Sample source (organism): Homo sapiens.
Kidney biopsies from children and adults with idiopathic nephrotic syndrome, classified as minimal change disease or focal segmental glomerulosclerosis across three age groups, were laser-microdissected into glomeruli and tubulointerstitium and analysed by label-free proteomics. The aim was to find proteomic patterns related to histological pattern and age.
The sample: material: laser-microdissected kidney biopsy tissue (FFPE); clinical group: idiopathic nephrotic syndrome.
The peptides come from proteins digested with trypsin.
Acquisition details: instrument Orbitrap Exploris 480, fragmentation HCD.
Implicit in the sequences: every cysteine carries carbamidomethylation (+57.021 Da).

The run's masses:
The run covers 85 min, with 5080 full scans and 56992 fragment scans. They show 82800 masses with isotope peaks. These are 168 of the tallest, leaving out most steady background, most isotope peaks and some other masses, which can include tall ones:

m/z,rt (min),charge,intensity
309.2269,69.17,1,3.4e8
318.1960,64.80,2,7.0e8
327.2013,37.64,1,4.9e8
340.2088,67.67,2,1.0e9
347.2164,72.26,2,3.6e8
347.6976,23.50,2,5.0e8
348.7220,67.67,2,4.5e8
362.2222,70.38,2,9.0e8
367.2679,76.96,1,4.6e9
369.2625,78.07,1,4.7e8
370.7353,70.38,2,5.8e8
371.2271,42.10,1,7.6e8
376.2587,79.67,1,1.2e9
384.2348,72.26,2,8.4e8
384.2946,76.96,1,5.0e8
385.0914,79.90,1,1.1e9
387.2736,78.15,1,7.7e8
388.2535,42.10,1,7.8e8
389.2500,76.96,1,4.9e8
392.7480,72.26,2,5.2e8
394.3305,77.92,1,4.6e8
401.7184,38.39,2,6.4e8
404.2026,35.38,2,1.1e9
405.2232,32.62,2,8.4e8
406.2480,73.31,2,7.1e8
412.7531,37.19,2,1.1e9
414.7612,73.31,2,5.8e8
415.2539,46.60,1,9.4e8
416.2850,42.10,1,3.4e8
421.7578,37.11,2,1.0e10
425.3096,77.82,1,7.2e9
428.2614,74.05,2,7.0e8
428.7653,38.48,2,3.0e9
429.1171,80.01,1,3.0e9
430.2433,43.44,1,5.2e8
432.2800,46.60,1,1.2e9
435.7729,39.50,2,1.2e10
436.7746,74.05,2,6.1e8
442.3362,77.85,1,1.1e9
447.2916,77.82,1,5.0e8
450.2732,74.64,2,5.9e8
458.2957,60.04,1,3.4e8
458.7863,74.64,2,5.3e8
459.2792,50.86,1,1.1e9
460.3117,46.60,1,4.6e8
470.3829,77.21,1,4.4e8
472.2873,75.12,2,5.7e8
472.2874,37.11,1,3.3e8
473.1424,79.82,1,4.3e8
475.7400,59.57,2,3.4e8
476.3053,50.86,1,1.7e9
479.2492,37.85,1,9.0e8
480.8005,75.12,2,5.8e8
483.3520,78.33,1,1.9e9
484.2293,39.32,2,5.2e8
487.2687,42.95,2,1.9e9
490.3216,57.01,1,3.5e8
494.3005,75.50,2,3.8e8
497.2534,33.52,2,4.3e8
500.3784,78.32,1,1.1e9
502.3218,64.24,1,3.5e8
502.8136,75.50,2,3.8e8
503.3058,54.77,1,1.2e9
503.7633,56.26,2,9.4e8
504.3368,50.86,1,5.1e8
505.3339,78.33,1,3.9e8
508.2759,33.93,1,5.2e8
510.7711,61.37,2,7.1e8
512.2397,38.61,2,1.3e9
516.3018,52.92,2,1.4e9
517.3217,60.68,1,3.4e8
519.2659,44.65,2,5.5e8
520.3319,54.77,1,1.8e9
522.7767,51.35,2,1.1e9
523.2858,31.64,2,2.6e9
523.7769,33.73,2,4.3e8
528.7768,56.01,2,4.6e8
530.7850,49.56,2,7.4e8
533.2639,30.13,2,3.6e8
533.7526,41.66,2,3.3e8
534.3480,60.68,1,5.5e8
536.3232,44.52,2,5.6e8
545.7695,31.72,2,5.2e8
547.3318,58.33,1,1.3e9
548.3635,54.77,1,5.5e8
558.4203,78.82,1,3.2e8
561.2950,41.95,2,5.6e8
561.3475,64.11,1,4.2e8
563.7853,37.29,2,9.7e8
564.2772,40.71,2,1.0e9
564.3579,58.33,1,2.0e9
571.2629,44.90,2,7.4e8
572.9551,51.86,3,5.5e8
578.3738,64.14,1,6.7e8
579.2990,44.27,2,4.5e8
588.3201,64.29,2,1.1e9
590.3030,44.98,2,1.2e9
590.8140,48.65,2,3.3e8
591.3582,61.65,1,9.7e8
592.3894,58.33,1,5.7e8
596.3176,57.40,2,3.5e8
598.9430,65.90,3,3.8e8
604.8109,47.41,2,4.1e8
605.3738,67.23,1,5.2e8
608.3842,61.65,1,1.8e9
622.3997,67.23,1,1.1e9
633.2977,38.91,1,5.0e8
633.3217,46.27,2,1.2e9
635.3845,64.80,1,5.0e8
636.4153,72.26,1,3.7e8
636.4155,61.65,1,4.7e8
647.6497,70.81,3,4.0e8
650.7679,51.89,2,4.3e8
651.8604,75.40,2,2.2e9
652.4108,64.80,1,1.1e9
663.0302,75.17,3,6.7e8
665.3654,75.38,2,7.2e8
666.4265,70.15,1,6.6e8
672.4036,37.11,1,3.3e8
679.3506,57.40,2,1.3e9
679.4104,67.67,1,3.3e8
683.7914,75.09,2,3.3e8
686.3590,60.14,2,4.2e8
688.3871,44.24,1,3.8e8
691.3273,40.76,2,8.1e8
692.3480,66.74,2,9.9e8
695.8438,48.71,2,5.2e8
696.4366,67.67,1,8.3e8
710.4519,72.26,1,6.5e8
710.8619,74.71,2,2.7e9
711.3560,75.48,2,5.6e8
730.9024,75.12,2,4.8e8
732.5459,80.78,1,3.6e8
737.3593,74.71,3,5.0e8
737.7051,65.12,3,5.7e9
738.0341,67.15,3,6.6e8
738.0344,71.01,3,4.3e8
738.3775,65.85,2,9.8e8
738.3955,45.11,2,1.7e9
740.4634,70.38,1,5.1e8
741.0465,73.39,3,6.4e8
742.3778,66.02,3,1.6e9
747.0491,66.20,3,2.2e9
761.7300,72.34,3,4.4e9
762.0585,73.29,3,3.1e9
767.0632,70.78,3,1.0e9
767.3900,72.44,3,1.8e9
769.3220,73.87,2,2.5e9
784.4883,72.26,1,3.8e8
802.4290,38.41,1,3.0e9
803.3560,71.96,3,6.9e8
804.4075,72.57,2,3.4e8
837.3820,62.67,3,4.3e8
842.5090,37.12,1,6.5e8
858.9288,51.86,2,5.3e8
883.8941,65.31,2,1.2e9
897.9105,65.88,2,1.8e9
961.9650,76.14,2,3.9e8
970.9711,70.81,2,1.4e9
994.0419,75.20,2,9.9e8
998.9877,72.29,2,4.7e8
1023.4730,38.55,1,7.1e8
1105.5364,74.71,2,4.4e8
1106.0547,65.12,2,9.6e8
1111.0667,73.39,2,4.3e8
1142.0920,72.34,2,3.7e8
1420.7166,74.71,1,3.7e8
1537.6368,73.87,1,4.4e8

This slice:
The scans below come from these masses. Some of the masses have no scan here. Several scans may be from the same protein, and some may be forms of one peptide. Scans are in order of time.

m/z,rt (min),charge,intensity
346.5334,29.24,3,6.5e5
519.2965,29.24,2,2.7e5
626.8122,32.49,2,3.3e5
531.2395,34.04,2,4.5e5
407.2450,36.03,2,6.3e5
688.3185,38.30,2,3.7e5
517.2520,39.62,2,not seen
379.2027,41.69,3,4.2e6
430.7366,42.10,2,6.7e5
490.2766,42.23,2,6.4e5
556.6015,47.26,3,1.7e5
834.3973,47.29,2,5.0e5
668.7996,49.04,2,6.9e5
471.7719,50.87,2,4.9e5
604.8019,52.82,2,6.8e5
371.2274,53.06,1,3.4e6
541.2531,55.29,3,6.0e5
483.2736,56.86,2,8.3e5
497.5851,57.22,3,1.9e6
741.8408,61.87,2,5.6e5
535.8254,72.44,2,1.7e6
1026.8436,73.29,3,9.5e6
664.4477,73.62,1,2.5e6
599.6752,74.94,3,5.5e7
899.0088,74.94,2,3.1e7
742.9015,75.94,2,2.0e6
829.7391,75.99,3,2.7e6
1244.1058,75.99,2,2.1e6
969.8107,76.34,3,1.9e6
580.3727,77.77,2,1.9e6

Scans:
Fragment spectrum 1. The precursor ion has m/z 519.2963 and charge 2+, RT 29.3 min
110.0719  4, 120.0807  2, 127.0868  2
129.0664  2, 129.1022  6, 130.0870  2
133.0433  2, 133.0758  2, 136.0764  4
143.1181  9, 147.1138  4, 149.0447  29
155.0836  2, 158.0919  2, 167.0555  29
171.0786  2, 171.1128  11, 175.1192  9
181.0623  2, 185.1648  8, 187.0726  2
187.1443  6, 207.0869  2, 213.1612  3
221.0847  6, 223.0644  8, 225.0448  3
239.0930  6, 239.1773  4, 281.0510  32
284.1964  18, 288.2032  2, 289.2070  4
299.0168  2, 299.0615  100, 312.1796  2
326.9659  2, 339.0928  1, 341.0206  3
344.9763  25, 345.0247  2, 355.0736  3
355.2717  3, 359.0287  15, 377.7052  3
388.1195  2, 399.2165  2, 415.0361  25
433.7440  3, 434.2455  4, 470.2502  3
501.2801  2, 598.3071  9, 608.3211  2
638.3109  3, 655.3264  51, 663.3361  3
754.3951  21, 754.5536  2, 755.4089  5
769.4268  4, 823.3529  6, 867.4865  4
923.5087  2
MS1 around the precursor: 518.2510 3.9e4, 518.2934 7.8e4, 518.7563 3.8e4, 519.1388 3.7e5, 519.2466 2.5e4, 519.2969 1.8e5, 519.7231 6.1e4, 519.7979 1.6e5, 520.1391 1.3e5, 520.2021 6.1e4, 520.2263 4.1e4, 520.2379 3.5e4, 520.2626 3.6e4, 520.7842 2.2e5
Peak assignments: 110.0719 = imm H; 143.1181 = a2; 158.0919 = y1-NH3; 171.1128 = b2; 175.1192 = y1; 284.1964 = b3; 312.1796 = y2; 377.7052 = y8++; 399.2165 = y3; 434.2455 = y9++; 470.2502 = y4; 598.3071 = y6; 638.3109 = y7-NH3; 655.3264 = y7; 754.3951 = y8; 867.4865 = y9
Interpretation: GLLVGGAASHR - 99%
From: Nicotinate-nucleotide pyrophosphorylase [carboxylating] (QPRT, Q15274)

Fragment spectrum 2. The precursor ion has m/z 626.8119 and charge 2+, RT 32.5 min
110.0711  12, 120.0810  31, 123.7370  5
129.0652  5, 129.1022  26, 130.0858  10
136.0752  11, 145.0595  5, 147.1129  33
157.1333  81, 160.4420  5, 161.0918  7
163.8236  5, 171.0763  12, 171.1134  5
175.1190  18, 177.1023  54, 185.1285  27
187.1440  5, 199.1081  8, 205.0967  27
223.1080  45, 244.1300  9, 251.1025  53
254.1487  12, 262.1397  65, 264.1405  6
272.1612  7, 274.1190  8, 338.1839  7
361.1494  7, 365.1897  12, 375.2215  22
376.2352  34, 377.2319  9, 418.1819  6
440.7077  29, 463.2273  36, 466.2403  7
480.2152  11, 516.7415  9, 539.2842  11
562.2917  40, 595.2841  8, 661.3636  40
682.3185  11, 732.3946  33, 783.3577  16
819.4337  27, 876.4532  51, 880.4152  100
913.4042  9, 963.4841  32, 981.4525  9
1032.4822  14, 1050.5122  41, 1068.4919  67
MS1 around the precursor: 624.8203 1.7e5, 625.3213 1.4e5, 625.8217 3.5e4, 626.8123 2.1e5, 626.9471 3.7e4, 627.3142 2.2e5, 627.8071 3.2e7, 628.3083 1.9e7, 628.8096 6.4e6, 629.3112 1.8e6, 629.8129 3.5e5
Peak assignments: 136.0752 = imm Y; 157.1333 = a2; 175.1190 = y1; 185.1285 = b2; 254.1487 = b3-H2O; 272.1612 = b3; 338.1839 = y2; 440.7077 = y7++; 466.2403 = y3; 595.2841 = y4; 682.3185 = y5; 783.3577 = y6; 880.4152 = y7; 981.4525 = y8; 1068.4919 = y9
Interpretation: AISTPTSEQYR - 99%
From: 2-oxoisovalerate dehydrogenase subunit alpha, mitochondrial (BCKDHA, P12694)

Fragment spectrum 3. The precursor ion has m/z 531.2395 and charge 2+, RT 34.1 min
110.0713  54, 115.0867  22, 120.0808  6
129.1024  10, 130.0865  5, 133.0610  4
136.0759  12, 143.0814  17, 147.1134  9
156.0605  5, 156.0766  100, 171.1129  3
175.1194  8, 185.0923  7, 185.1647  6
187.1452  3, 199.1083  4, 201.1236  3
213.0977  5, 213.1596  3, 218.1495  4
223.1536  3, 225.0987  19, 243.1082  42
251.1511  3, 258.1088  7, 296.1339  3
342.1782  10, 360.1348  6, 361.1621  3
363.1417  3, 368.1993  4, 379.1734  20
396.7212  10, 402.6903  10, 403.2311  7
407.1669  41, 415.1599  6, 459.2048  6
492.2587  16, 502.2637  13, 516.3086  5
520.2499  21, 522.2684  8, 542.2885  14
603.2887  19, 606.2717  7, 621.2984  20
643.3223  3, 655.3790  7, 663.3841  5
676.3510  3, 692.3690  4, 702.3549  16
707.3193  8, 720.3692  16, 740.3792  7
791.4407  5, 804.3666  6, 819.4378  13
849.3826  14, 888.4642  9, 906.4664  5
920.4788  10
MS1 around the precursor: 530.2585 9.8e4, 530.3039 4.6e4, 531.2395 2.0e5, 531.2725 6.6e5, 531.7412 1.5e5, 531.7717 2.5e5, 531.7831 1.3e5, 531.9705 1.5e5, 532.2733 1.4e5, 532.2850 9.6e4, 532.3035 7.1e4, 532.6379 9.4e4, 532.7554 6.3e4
Peak assignments: 110.0713 = imm H; 115.0867 = a2; 120.0808 = imm F; 143.0814 = b2; 156.0766 = y1; 171.1129 = internal PT-CO; 199.1083 = internal PT; 213.0977 = y2; 258.1088 = b3; 296.1339 = y3-CH4SO; 360.1348 = y3; 402.6903 = y7++; 459.2048 = y4; 606.2717 = y5; 643.3223 = y6-CH4SO; 702.3549 = b7; 707.3193 = y6; 740.3792 = y7-CH4SO; 804.3666 = y7; 849.3826 = b8
Interpretation: AADPTFVM(ox)GH - 99%
From: Tetratricopeptide repeat protein 38 (TTC38, Q5R3I4)

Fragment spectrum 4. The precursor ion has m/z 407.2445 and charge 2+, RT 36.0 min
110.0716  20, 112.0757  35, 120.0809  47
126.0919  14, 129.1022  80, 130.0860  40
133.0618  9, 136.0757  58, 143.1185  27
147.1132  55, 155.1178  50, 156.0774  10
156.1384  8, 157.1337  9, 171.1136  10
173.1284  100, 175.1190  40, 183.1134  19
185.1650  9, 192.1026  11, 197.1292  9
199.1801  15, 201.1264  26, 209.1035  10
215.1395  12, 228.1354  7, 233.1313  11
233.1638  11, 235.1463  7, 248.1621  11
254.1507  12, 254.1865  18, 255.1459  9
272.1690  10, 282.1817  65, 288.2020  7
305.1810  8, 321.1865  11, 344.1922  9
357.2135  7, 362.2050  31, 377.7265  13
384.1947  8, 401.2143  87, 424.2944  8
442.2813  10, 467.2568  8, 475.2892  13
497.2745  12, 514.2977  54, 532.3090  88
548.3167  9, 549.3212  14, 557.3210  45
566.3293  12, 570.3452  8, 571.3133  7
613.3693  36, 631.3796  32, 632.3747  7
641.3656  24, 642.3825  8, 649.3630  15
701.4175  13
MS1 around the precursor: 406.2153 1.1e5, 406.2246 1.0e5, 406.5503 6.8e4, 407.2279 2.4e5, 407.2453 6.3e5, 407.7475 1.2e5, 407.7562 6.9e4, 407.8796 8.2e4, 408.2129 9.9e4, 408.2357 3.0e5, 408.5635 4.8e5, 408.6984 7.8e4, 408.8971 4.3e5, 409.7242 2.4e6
Peak assignments: 129.1022 = y1-H2O; 130.0860 = y1-NH3; 147.1132 = y1; 155.1178 = a2; 183.1134 = b2; 228.1354 = internal GLG; 248.1621 = y2; 254.1865 = a3; 282.1817 = b3; 305.1810 = y3; 344.1922 = y4-H2O; 362.2050 = y4; 475.2892 = y5; 514.2977 = y6-H2O; 532.3090 = y6; 548.3167 = b7-H2O; 566.3293 = b7; 613.3693 = y7-H2O; 631.3796 = y7; 649.3630 = b8-H2O
Interpretation: S(-h2o)LVGLGGTK - 80%; else none of these - 20%
From: Keratin, type II cytoskeletal 2 epidermal (KRT2, P35908) (or a close relative), a common contaminant, if the peptide is right

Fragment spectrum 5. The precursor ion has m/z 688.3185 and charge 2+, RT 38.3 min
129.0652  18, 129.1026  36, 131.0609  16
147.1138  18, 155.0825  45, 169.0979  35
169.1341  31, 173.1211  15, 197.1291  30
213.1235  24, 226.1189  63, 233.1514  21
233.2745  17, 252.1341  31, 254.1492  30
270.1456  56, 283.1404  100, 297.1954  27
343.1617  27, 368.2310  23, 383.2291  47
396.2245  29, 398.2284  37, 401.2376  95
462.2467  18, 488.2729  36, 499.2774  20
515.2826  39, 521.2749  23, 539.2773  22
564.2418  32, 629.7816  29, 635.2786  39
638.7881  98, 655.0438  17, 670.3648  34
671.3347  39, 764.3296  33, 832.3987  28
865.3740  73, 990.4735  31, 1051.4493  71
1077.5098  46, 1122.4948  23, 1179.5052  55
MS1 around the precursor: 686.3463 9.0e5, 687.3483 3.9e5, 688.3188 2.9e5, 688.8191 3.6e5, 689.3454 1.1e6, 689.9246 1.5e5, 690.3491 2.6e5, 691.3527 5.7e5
Peak assignments: 129.1026 = y1-H2O; 147.1138 = y1; 169.1341 = a2; 197.1291 = b2; 226.1189 = internal PGA; 254.1492 = b3; 564.2418 = y4; 629.7816 = y11-H2O++; 635.2786 = y5; 638.7881 = y11++; 764.3296 = y6; 865.3740 = y7; 1051.4493 = y8; 1122.4948 = y9; 1179.5052 = y10
Interpretation: VPGAWTEACEQK - 99%
From: Cytosolic 10-formyltetrahydrofolate dehydrogenase (ALDH1L1, O75891)

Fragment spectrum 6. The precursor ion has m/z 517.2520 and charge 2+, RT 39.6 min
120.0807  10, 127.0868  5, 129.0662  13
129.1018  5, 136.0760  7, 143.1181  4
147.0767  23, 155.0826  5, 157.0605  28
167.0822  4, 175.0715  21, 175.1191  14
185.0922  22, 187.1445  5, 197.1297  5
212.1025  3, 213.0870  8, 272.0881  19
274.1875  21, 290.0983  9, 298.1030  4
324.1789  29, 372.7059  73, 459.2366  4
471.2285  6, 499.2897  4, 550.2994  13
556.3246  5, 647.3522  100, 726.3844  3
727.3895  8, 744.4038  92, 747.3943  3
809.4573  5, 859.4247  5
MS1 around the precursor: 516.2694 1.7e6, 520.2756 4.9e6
Peak assignments: 120.0807 = imm F; 147.0767 = a2; 157.0605 = b2-H2O; 175.0715 = b2; 175.1191 = y1; 185.0922 = internal DP-CO; 213.0870 = internal DP; 272.0881 = b3-H2O; 274.1875 = y2; 290.0983 = b3; 324.1789 = y5++; 372.7059 = y6++; 550.2994 = y4; 647.3522 = y5; 744.4038 = y6; 859.4247 = y7
Interpretation: SSDPPFEVR - 99%
From: Pyruvate dehydrogenase E1 component subunit alpha, somatic form, mitochondrial (PDHA1, P08559)

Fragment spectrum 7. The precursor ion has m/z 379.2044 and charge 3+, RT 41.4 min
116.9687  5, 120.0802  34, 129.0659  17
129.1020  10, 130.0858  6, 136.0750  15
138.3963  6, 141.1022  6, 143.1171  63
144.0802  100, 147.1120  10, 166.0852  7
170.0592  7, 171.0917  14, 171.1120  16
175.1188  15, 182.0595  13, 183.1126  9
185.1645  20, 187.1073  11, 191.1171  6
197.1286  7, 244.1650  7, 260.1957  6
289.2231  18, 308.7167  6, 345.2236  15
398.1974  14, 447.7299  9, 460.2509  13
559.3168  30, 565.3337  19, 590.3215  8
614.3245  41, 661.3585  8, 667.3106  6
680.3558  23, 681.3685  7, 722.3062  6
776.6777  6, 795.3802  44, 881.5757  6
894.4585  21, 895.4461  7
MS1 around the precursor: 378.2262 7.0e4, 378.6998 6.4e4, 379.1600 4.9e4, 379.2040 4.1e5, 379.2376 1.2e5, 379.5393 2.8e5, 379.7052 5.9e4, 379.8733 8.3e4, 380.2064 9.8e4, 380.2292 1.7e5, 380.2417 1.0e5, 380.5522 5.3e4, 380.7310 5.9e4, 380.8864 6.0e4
Peak assignments: 120.0802 = imm F; 129.0659 = b2; 129.1020 = y1-H2O; 130.0858 = y1-NH3; 147.1120 = y1; 289.2231 = y2; 398.1974 = y6++; 447.7299 = y7++; 565.3337 = y4; 680.3558 = y5; 795.3802 = y6; 894.4585 = y7
Interpretation: AGLVDDFEK(me)K - 85%; else none of these - 15%
From: ATP synthase peripheral stalk subunit d, mitochondrial (ATP5PD, O75947)

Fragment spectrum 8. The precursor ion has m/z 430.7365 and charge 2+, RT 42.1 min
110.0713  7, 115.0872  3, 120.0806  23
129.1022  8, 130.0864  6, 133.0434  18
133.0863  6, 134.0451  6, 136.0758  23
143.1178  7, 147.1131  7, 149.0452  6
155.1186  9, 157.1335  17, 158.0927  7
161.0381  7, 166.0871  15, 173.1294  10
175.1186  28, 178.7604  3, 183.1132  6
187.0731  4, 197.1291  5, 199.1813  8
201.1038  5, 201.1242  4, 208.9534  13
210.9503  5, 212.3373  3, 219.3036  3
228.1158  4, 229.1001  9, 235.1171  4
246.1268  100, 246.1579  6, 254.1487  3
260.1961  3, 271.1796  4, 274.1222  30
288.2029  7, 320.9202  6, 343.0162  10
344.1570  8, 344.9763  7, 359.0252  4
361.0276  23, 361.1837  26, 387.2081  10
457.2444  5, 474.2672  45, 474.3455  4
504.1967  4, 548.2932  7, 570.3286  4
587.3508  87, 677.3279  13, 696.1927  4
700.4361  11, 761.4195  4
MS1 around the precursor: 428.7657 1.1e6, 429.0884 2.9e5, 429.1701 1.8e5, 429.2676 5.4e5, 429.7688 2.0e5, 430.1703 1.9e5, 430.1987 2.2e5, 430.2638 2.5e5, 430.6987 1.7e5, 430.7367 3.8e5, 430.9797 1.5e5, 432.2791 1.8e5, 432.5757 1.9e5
Peak assignments: 133.0434 = a1; 158.0927 = y1-NH3; 175.1186 = y1; 187.0731 = internal GE; 246.1268 = a2; 274.1222 = b2; 344.1570 = y3-NH3; 361.1837 = y3; 387.2081 = b3; 457.2444 = y4-NH3; 474.2672 = y4; 570.3286 = y5-NH3; 587.3508 = y5; 700.4361 = y6
Interpretation: CLLLGER - 99%
From: Nicotinate-nucleotide pyrophosphorylase [carboxylating] (QPRT, Q15274)

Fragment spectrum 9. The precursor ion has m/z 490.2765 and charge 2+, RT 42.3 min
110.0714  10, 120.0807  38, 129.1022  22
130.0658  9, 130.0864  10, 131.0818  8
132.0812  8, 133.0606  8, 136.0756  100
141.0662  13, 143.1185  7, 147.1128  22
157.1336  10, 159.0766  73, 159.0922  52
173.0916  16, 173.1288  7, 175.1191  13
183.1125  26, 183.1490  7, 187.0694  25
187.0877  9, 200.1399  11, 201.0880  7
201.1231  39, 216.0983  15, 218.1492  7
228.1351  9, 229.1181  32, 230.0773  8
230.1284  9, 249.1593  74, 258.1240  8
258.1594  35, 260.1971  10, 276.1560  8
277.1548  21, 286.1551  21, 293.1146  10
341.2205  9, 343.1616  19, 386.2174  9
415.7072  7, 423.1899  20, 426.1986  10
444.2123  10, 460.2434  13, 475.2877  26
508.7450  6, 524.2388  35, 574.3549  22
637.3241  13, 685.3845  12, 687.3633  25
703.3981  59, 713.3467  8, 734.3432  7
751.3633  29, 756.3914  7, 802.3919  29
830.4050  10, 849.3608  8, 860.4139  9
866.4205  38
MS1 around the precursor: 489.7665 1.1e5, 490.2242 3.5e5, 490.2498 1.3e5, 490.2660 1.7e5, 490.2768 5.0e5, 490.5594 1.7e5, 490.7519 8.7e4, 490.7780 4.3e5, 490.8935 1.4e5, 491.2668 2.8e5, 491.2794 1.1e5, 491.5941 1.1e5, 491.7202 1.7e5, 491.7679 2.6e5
Peak assignments: 129.1022 = y1-H2O; 130.0864 = y1-NH3; 136.0756 = imm Y; 147.1128 = y1; 249.1593 = a2; 260.1971 = y2; 277.1548 = b2; 444.2123 = internal EVSQ; 475.2877 = y4; 574.3549 = y5; 685.3845 = y6-H2O; 703.3981 = y6
Interpretation: LYEVSQLK - 98%
From: Cytosolic non-specific dipeptidase (CNDP2, Q96KP4)

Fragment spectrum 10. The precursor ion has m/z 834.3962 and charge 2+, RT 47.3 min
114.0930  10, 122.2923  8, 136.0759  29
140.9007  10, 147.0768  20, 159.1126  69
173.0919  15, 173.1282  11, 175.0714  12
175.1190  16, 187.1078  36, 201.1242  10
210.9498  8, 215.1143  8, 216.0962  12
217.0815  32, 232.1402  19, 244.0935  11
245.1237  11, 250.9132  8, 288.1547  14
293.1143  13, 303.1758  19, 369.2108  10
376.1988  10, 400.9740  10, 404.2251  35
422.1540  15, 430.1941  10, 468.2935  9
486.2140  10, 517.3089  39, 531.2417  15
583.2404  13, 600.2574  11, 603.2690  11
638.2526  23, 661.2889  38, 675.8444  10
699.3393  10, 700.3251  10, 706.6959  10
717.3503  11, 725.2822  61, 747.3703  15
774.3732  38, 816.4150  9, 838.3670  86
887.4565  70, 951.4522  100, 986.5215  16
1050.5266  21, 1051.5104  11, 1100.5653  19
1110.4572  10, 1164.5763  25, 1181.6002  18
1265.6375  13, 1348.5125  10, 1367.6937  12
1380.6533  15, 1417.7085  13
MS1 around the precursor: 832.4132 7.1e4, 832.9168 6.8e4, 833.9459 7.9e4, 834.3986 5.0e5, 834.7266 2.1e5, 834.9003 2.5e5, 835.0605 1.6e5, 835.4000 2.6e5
Peak assignments: 159.1126 = a2; 173.1282 = internal VT-CO; 175.1190 = y1; 187.1078 = b2; 201.1242 = internal VT; 216.0962 = internal TN; 217.0815 = internal TD; 245.1237 = y2-NH3; 288.1547 = b3; 376.1988 = y3; 430.1941 = internal DTNV; 486.2140 = b5-H2O; 600.2574 = b6-H2O; 638.2526 = y5; 661.2889 = y6-CH4SO; 699.3393 = b7-H2O; 700.3251 = b7-NH3; 717.3503 = b7; 725.2822 = y6; 774.3732 = y7-CH4SO; 838.3670 = y7; 887.4565 = y8-CH4SO; 951.4522 = y8; 986.5215 = y9-CH4SO; 1050.5266 = y9; 1100.5653 = y10-CH4SO; 1164.5763 = y10; 1265.6375 = y11; 1380.6533 = y12
Interpretation: SVTDTNVILSM(ox)DNSR - 99%
From: Keratin, type II cytoskeletal 2 epidermal (KRT2, P35908) (or a close relative), a common contaminant

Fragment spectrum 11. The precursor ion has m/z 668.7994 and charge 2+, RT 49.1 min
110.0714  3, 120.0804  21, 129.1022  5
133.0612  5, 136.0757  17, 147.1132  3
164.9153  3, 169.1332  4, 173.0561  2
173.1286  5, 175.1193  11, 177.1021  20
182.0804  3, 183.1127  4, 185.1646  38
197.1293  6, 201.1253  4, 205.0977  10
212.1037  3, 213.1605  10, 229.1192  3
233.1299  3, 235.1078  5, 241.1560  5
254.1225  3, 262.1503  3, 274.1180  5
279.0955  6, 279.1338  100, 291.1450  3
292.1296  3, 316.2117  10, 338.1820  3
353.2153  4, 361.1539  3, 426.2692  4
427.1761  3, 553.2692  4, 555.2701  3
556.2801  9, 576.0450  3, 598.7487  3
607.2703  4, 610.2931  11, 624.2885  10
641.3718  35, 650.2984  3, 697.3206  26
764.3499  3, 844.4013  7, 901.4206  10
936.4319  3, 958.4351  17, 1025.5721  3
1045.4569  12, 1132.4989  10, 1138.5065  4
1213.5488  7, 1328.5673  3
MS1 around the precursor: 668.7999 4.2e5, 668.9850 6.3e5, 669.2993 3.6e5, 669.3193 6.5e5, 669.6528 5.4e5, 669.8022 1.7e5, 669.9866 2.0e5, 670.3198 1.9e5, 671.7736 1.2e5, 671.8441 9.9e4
Peak assignments: 120.0804 = imm F; 175.1193 = y1; 177.1021 = a2; 205.0977 = b2; 262.1503 = y2; 274.1180 = b3-H2O; 292.1296 = b3; 361.1539 = b4-H2O; 553.2692 = y5; 610.2931 = y6; 697.3206 = y7; 844.4013 = y8; 901.4206 = y9; 958.4351 = y10; 1045.4569 = y11; 1132.4989 = y12
Interpretation: GFSSGGFSGGSFSR - 99%
From: Keratin, type I cytoskeletal 10 (KRT10, P13645) (or a close relative), a common contaminant

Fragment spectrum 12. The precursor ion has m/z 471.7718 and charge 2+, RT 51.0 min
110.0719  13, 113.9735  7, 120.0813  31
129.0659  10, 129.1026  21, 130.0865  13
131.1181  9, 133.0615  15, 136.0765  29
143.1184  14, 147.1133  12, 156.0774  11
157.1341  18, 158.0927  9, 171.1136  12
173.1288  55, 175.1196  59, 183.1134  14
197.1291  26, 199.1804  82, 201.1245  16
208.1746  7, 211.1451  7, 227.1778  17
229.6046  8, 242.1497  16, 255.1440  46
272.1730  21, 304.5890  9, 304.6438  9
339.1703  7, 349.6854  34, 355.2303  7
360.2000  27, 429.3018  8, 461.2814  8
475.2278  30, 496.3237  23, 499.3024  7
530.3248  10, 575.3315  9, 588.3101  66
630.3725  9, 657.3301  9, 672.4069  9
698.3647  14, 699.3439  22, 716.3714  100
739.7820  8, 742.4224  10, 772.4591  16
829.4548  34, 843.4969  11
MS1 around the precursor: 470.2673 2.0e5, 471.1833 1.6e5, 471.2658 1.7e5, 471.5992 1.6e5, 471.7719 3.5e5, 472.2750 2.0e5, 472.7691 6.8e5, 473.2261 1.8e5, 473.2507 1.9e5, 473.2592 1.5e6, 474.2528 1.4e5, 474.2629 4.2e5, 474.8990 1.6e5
Peak assignments: 158.0927 = y1-NH3; 175.1196 = y1; 199.1804 = a2; 227.1778 = b2; 229.6046 = y4-NH3++; 242.1497 = internal LQ; 349.6854 = y6-H2O++; 360.2000 = y3; 475.2278 = y4; 588.3101 = y5; 698.3647 = y6-H2O; 699.3439 = y6-NH3; 716.3714 = y6; 829.4548 = y7
Interpretation: ILQIDNAR - 50%; else LLQIDNAR - 50%
From: Keratin, type I cytoskeletal 10 (KRT10, P13645) (or a close relative), a common contaminant

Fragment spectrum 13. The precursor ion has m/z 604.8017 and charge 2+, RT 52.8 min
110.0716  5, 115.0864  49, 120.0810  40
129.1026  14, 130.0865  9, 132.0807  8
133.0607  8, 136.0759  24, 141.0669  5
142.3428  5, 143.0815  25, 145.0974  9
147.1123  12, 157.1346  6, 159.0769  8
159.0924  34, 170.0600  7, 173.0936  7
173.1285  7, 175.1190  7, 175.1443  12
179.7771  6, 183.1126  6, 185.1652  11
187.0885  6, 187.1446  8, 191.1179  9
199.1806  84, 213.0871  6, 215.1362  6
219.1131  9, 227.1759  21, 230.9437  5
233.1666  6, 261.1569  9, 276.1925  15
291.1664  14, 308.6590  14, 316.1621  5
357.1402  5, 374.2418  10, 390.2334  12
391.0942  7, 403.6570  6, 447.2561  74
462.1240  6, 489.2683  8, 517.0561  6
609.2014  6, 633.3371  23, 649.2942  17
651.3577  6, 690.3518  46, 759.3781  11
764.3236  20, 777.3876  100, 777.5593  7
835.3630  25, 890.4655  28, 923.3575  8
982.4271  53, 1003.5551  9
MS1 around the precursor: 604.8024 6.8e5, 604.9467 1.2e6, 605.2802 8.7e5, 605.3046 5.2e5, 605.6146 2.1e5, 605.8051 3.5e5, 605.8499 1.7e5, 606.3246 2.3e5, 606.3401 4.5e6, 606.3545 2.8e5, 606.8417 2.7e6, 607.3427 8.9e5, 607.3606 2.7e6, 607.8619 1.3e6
Peak assignments: 120.0810 = imm F; 129.1026 = y1-H2O; 130.0865 = y1-NH3; 147.1123 = y1; 199.1806 = a2; 227.1759 = b2; 261.1569 = y2; 374.2418 = b3; 462.1240 = internal ADCD; 489.2683 = y4; 649.2942 = y5; 764.3236 = y6; 835.3630 = b7; 982.4271 = y8
Interpretation: IIFADCDLNK - 99%
From: Cytosolic 10-formyltetrahydrofolate dehydrogenase (ALDH1L1, O75891)

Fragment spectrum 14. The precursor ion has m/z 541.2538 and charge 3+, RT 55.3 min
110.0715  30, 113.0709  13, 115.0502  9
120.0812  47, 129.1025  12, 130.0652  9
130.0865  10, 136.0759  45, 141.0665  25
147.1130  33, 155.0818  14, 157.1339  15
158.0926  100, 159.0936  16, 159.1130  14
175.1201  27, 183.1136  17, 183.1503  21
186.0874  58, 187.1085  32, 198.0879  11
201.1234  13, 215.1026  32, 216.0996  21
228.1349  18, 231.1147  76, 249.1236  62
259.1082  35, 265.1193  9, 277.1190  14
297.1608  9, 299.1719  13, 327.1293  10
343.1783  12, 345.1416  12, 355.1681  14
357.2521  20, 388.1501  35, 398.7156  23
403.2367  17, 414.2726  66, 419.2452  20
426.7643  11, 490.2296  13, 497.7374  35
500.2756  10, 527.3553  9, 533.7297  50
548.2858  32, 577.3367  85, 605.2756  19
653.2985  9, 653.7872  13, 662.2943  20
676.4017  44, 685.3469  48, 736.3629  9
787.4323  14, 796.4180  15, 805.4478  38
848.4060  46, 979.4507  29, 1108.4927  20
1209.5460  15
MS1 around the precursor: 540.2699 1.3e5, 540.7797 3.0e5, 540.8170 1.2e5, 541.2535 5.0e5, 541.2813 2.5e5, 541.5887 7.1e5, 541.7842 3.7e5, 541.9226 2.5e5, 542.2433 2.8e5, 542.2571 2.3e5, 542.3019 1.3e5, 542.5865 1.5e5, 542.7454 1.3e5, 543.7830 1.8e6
Peak assignments: 110.0715 = imm H; 136.0759 = imm Y; 158.0926 = a2; 175.1201 = y1; 186.0874 = b2; 299.1719 = b3; 327.1293 = internal NTE-H2O; 343.1783 = y5++; 345.1416 = internal NTE; 419.2452 = y3; 490.2296 = y7++; 548.2858 = y4; 605.2756 = y9++; 653.2985 = y10-H2O++; 653.7872 = y10-NH3++; 662.2943 = y10++; 685.3469 = y5; 848.4060 = y6; 979.4507 = y7; 1108.4927 = y8; 1209.5460 = y9
Interpretation: NAINTEMYHEIMR - 99%
From: Enoyl-CoA delta isomerase 2 (ECI2, O75521)

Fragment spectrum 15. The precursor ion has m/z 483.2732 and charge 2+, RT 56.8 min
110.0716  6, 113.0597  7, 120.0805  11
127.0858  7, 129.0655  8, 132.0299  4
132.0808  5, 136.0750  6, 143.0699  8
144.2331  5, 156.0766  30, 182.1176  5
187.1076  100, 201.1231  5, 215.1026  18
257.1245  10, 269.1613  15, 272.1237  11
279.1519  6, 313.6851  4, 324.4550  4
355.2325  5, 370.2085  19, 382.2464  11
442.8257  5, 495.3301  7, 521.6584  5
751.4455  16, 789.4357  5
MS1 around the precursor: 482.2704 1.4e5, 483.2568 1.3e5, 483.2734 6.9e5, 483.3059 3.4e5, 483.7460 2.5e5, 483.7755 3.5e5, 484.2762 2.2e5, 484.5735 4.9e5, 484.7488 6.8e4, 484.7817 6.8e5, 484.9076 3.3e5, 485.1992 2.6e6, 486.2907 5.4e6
Peak assignments: 110.0716 = imm H; 129.0655 = internal GA; 156.0766 = y1; 187.1076 = a2; 215.1026 = b2; 257.1245 = internal GAQ; 269.1613 = y2; 272.1237 = b3; 355.2325 = internal QIL; 370.2085 = internal GAQI; 382.2464 = y3; 495.3301 = y4; 751.4455 = y7
Interpretation: DVGAQILLH - 99%
From: Cytosolic non-specific dipeptidase (CNDP2, Q96KP4)

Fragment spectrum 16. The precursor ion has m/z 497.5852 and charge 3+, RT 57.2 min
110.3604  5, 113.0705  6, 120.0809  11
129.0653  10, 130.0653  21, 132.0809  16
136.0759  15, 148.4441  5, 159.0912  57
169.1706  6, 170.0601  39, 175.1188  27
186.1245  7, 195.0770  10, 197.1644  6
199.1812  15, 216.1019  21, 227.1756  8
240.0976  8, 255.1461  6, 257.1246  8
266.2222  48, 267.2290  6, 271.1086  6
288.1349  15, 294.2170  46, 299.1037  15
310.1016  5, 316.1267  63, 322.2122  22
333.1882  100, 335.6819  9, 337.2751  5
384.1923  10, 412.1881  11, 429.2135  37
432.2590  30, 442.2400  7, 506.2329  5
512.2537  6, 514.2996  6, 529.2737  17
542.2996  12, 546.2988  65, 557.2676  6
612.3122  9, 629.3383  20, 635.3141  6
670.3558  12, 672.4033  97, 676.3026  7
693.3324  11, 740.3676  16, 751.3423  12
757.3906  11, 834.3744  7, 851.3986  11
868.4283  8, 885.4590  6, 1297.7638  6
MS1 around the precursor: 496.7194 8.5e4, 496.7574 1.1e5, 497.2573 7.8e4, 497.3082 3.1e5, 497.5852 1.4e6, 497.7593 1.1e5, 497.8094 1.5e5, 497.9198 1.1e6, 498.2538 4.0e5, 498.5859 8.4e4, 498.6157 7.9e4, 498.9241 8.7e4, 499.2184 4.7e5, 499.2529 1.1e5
Peak assignments: 159.0912 = imm W; 175.1188 = y1; 199.1812 = internal LL-CO; 227.1756 = internal LL; 257.1246 = internal QQ; 288.1349 = a2; 316.1267 = b2; 333.1882 = y3; 429.2135 = b3; 432.2590 = y4; 514.2996 = a4; 529.2737 = y5-NH3; 542.2996 = b4; 546.2988 = y5; 629.3383 = y6-CH4SO; 670.3558 = b5; 676.3026 = y6-NH3; 693.3324 = y6; 757.3906 = y7-CH4SO; 885.4590 = y8-CH4SO
Interpretation: WELLQQM(ox)NVGTR - 99%
From: Keratin, type II cytoskeletal 2 epidermal (KRT2, P35908) (or a close relative), a common contaminant

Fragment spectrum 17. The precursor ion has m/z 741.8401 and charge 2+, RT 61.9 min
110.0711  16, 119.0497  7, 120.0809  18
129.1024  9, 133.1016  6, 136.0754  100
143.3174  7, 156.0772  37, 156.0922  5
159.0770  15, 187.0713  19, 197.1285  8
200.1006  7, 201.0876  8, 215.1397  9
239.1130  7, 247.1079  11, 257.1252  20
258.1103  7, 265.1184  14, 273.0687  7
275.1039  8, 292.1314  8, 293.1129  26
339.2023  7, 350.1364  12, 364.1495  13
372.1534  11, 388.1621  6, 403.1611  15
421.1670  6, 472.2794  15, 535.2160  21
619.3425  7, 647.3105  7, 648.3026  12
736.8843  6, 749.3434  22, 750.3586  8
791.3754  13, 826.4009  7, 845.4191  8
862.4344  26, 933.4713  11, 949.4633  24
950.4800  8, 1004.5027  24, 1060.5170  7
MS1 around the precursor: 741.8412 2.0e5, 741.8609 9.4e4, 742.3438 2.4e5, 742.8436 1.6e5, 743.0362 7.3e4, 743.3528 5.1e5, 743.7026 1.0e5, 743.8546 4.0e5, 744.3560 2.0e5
Peak assignments: 110.0711 = imm H; 136.0754 = imm Y; 156.0772 = y1; 159.0770 = a2; 187.0713 = b2; 197.1285 = internal LT-H2O; 201.0876 = internal EA; 215.1397 = internal LT; 239.1130 = y2-H2O; 257.1252 = y2; 265.1184 = internal EY-CO; 275.1039 = internal EY-H2O; 293.1129 = internal EY; 350.1364 = b3; 364.1495 = internal YEA; 372.1534 = y3; 535.2160 = y4; 648.3026 = y5; 749.3434 = y6; 862.4344 = y7; 933.4713 = y8; 1004.5027 = y9
Interpretation: GEYEAALTIYDTH - 99%
From: Tetratricopeptide repeat protein 38 (TTC38, Q5R3I4)

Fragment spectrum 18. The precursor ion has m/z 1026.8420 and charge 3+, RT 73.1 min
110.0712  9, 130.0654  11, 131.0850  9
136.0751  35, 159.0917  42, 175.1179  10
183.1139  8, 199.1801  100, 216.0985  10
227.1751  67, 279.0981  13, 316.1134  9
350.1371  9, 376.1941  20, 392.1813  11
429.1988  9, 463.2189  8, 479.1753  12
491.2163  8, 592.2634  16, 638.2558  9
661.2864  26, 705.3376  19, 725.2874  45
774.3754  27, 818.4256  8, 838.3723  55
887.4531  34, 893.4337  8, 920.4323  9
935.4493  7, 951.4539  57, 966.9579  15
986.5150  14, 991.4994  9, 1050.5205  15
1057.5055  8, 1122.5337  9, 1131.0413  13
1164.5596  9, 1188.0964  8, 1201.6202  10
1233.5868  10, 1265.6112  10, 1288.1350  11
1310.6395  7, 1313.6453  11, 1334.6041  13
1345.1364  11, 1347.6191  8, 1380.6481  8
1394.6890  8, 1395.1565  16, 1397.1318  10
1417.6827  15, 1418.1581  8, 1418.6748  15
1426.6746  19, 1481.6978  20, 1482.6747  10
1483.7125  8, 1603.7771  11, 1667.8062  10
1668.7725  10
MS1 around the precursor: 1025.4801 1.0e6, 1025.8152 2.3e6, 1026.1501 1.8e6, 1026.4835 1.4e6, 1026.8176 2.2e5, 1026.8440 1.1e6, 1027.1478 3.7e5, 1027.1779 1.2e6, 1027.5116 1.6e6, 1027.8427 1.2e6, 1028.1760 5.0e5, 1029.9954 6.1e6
Peak assignments: no ion series assigned
Interpretation: no confident match

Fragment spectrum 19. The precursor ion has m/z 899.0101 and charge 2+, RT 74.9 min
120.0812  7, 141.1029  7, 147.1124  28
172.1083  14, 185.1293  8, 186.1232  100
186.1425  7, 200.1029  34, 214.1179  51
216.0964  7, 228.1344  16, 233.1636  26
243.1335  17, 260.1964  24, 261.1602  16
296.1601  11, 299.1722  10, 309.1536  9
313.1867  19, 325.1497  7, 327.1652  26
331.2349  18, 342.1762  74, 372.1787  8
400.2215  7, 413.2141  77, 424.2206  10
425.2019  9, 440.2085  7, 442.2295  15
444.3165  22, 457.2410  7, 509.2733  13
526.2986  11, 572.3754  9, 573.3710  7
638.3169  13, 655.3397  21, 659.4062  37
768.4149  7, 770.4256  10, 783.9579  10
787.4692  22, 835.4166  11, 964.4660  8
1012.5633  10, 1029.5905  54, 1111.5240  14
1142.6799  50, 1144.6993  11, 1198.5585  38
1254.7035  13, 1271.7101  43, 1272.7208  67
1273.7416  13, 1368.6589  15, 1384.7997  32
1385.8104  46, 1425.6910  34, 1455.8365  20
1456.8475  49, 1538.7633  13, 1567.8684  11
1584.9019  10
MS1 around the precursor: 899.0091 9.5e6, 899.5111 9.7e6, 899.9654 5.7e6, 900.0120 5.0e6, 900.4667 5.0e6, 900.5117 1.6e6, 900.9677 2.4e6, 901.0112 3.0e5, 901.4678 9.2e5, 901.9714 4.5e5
Peak assignments: 147.1124 = y1; 172.1083 = internal QA-CO; 185.1293 = internal AL; 186.1232 = a2; 200.1029 = internal QA; 214.1179 = b2; 216.0964 = internal QS; 228.1344 = internal VQ; 243.1335 = internal LE; 260.1964 = y2; 299.1722 = internal VQA; 313.1867 = internal QAL; 325.1497 = b3-NH3; 331.2349 = y3; 342.1762 = b3; 413.2141 = b4; 442.2295 = internal QALE; 444.3165 = y4; 457.2410 = internal LQSQ; 509.2733 = b5-NH3; 526.2986 = b5; 572.3754 = y5; 638.3169 = b6-NH3; 655.3397 = b6; 659.4062 = y6; 787.4692 = y7; 1012.5633 = y9-NH3; 1029.5905 = y9; 1142.6799 = y10; 1271.7101 = y11; 1384.7997 = y12; 1385.8104 = y12 iso1; 1455.8365 = y13
Interpretation: NVQALEIELQSQLALK - 99%
From: Keratin, type I cytoskeletal 10 (KRT10, P13645) (or a close relative), a common contaminant
Probably mixed in: LFIGGLSFETTEESLR (2+, m/z 899.96): 261.1602 = b2; 835.4166 = y7; 1111.5240 = y9; 1198.5585 = y10; 1368.6589 = y12; 1538.7633 = y14

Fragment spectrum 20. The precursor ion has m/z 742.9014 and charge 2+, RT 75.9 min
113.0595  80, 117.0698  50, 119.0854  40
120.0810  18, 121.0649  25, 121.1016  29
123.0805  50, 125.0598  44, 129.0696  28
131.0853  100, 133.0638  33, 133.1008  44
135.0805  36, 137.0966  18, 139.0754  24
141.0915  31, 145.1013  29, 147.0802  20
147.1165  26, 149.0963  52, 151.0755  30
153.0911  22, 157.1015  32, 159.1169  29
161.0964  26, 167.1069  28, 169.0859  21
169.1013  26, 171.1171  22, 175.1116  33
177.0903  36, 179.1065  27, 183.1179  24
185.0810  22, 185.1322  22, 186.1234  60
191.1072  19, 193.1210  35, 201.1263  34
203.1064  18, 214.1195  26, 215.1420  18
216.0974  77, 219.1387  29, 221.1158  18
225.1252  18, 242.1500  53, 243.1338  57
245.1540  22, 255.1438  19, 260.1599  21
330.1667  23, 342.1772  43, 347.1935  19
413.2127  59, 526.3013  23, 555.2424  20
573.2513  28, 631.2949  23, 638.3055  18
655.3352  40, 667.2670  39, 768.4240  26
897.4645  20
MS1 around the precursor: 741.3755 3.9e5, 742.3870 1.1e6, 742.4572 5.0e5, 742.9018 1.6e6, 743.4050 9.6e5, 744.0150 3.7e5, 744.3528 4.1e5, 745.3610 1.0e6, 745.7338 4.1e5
Relative to scan 19, this peptide measures about 312.22 Da lighter. The peaks in common include scan 19's b2, b3, b4, b5 and b6. Shifted by that mass: scan 19's y5 to 260.1599 (y2 here), y6 to 347.1935 (y3 here).
Peak assignments: 186.1234 = a2; 214.1195 = b2; 242.1500 = y2-H2O; 243.1338 = y2-NH3; 260.1599 = y2; 330.1667 = y3-NH3; 342.1772 = b3; 347.1935 = y3; 413.2127 = b4; 526.3013 = b5; 638.3055 = b6-NH3; 655.3352 = b6; 768.4240 = b7; 897.4645 = b8
Interpretation: NVQALEIELQSQL - 99%
From: Keratin, type I cytoskeletal 10 (KRT10, P13645) (or a close relative), a common contaminant

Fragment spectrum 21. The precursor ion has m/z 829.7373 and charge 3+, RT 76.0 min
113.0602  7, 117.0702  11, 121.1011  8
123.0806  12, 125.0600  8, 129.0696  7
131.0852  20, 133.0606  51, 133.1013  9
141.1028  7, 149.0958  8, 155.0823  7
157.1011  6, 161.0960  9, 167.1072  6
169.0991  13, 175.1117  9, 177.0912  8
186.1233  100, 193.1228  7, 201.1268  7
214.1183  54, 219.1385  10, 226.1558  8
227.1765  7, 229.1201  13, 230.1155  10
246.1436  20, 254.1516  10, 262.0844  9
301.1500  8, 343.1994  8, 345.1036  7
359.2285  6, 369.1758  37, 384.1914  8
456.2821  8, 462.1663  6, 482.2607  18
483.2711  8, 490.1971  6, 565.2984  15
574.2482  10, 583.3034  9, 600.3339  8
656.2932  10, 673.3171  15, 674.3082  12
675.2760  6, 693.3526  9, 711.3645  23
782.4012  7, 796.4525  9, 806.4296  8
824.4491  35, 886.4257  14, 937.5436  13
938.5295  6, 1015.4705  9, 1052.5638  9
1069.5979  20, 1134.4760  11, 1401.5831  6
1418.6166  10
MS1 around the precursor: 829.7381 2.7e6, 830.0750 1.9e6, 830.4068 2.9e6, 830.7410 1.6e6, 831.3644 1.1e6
Peak assignments: 133.0606 = y1; 155.0823 = internal PG; 186.1233 = a2; 214.1183 = b2; 227.1765 = internal LL; 229.1201 = y2-NH3; 230.1155 = internal TQ; 246.1436 = y2; 254.1516 = internal PGV; 262.0844 = internal M(ox)N; 301.1500 = b3; 343.1994 = internal LTQ; 359.2285 = y3; 369.1758 = internal PGVD; 384.1914 = b4-H2O; 456.2821 = internal LTQL; 462.1663 = internal EM(ox)NA; 482.2607 = internal PGVDL; 490.1971 = internal NVEM(ox); 574.2482 = b6; 656.2932 = b7-NH3; 673.3171 = b7; 886.4257 = b9; 1015.4705 = b10; 1052.5638 = y10-NH3; 1069.5979 = y10; 1401.5831 = b14-NH3; 1418.6166 = b14
Interpretation: NVSTGDVNVEM(ox)NAAPGVDLTQLLN - 90%
From: Keratin, type I cytoskeletal 10 (KRT10, P13645) (or a close relative), a common contaminant

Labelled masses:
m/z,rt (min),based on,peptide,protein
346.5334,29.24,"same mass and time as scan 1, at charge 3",GLLVGGAASHR,QPRT
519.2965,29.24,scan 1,GLLVGGAASHR,QPRT
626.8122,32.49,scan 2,AISTPTSEQYR,BCKDHA
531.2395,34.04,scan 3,AADPTFVM(ox)GH,TTC38
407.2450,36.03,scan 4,S(-h2o)LVGLGGTK (uncertain),"KRT2 (or a close relative), a contaminant, if the peptide is right"
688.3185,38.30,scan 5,VPGAWTEACEQK,ALDH1L1
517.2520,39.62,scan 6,SSDPPFEVR,PDHA1
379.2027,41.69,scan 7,AGLVDDFEK(me)K,ATP5PD
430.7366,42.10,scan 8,CLLLGER,QPRT
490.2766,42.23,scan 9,LYEVSQLK,CNDP2
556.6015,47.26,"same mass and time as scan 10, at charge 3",SVTDTNVILSM(ox)DNSR,"KRT2 (or a close relative), a contaminant"
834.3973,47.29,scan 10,SVTDTNVILSM(ox)DNSR,"KRT2 (or a close relative), a contaminant"
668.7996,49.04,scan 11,GFSSGGFSGGSFSR,"KRT10 (or a close relative), a contaminant"
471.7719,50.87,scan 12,ILQIDNAR (I or L uncertain),"KRT10 (or a close relative), a contaminant"
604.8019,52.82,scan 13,IIFADCDLNK,ALDH1L1
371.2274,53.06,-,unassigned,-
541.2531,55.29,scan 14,NAINTEMYHEIMR,ECI2
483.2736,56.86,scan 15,DVGAQILLH,CNDP2
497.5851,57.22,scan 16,WELLQQM(ox)NVGTR,"KRT2 (or a close relative), a contaminant"
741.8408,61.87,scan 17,GEYEAALTIYDTH,TTC38
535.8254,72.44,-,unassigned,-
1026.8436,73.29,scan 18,unassigned,-
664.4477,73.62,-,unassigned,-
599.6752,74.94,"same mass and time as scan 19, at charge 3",NVQALEIELQSQLALK,"KRT10 (or a close relative), a contaminant"
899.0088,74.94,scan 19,NVQALEIELQSQLALK,"KRT10 (or a close relative), a contaminant"
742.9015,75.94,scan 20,NVQALEIELQSQL,"KRT10 (or a close relative), a contaminant"
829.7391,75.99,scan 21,NVSTGDVNVEM(ox)NAAPGVDLTQLLN,"KRT10 (or a close relative), a contaminant"
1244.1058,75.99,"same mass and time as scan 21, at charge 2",NVSTGDVNVEM(ox)NAAPGVDLTQLLN,"KRT10 (or a close relative), a contaminant"
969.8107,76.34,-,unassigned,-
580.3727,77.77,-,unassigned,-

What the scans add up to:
- Scans 1 and 8: 2 peptides of Nicotinate-nucleotide pyrophosphorylase [carboxylating] (QPRT, Q15274). These scans cover residues 96-102 and 151-161 of its 297 residues.
- Scans 3 and 17: 2 peptides of Tetratricopeptide repeat protein 38 (TTC38, Q5R3I4). These scans cover residues 59-68 and 266-278 of its 469 residues.
- Scans 5 and 13: 2 peptides of Cytosolic 10-formyltetrahydrofolate dehydrogenase (ALDH1L1, O75891). These scans cover residues 230-241 and 681-690 of its 902 residues.
- Scans 9 and 15: 2 peptides of Cytosolic non-specific dipeptidase (CNDP2, Q96KP4). These scans cover residues 290-298 and 467-474 of its 475 residues.
- Scans 10 and 16: 2 peptides of Keratin, type II cytoskeletal 2 epidermal (KRT2, P35908), a common contaminant. These scans cover residues 210-221 and 327-341 of its 639 residues. Scan 4 may belong here too.
- Scans 11, 12, 19, 20 and 21: 5 peptides of Keratin, type I cytoskeletal 10 (KRT10, P13645), a common contaminant. These scans cover residues 46-59, 221-228, 296-319 and 371-386 of its 584 residues. 1 of the peptides could also come from a close relative.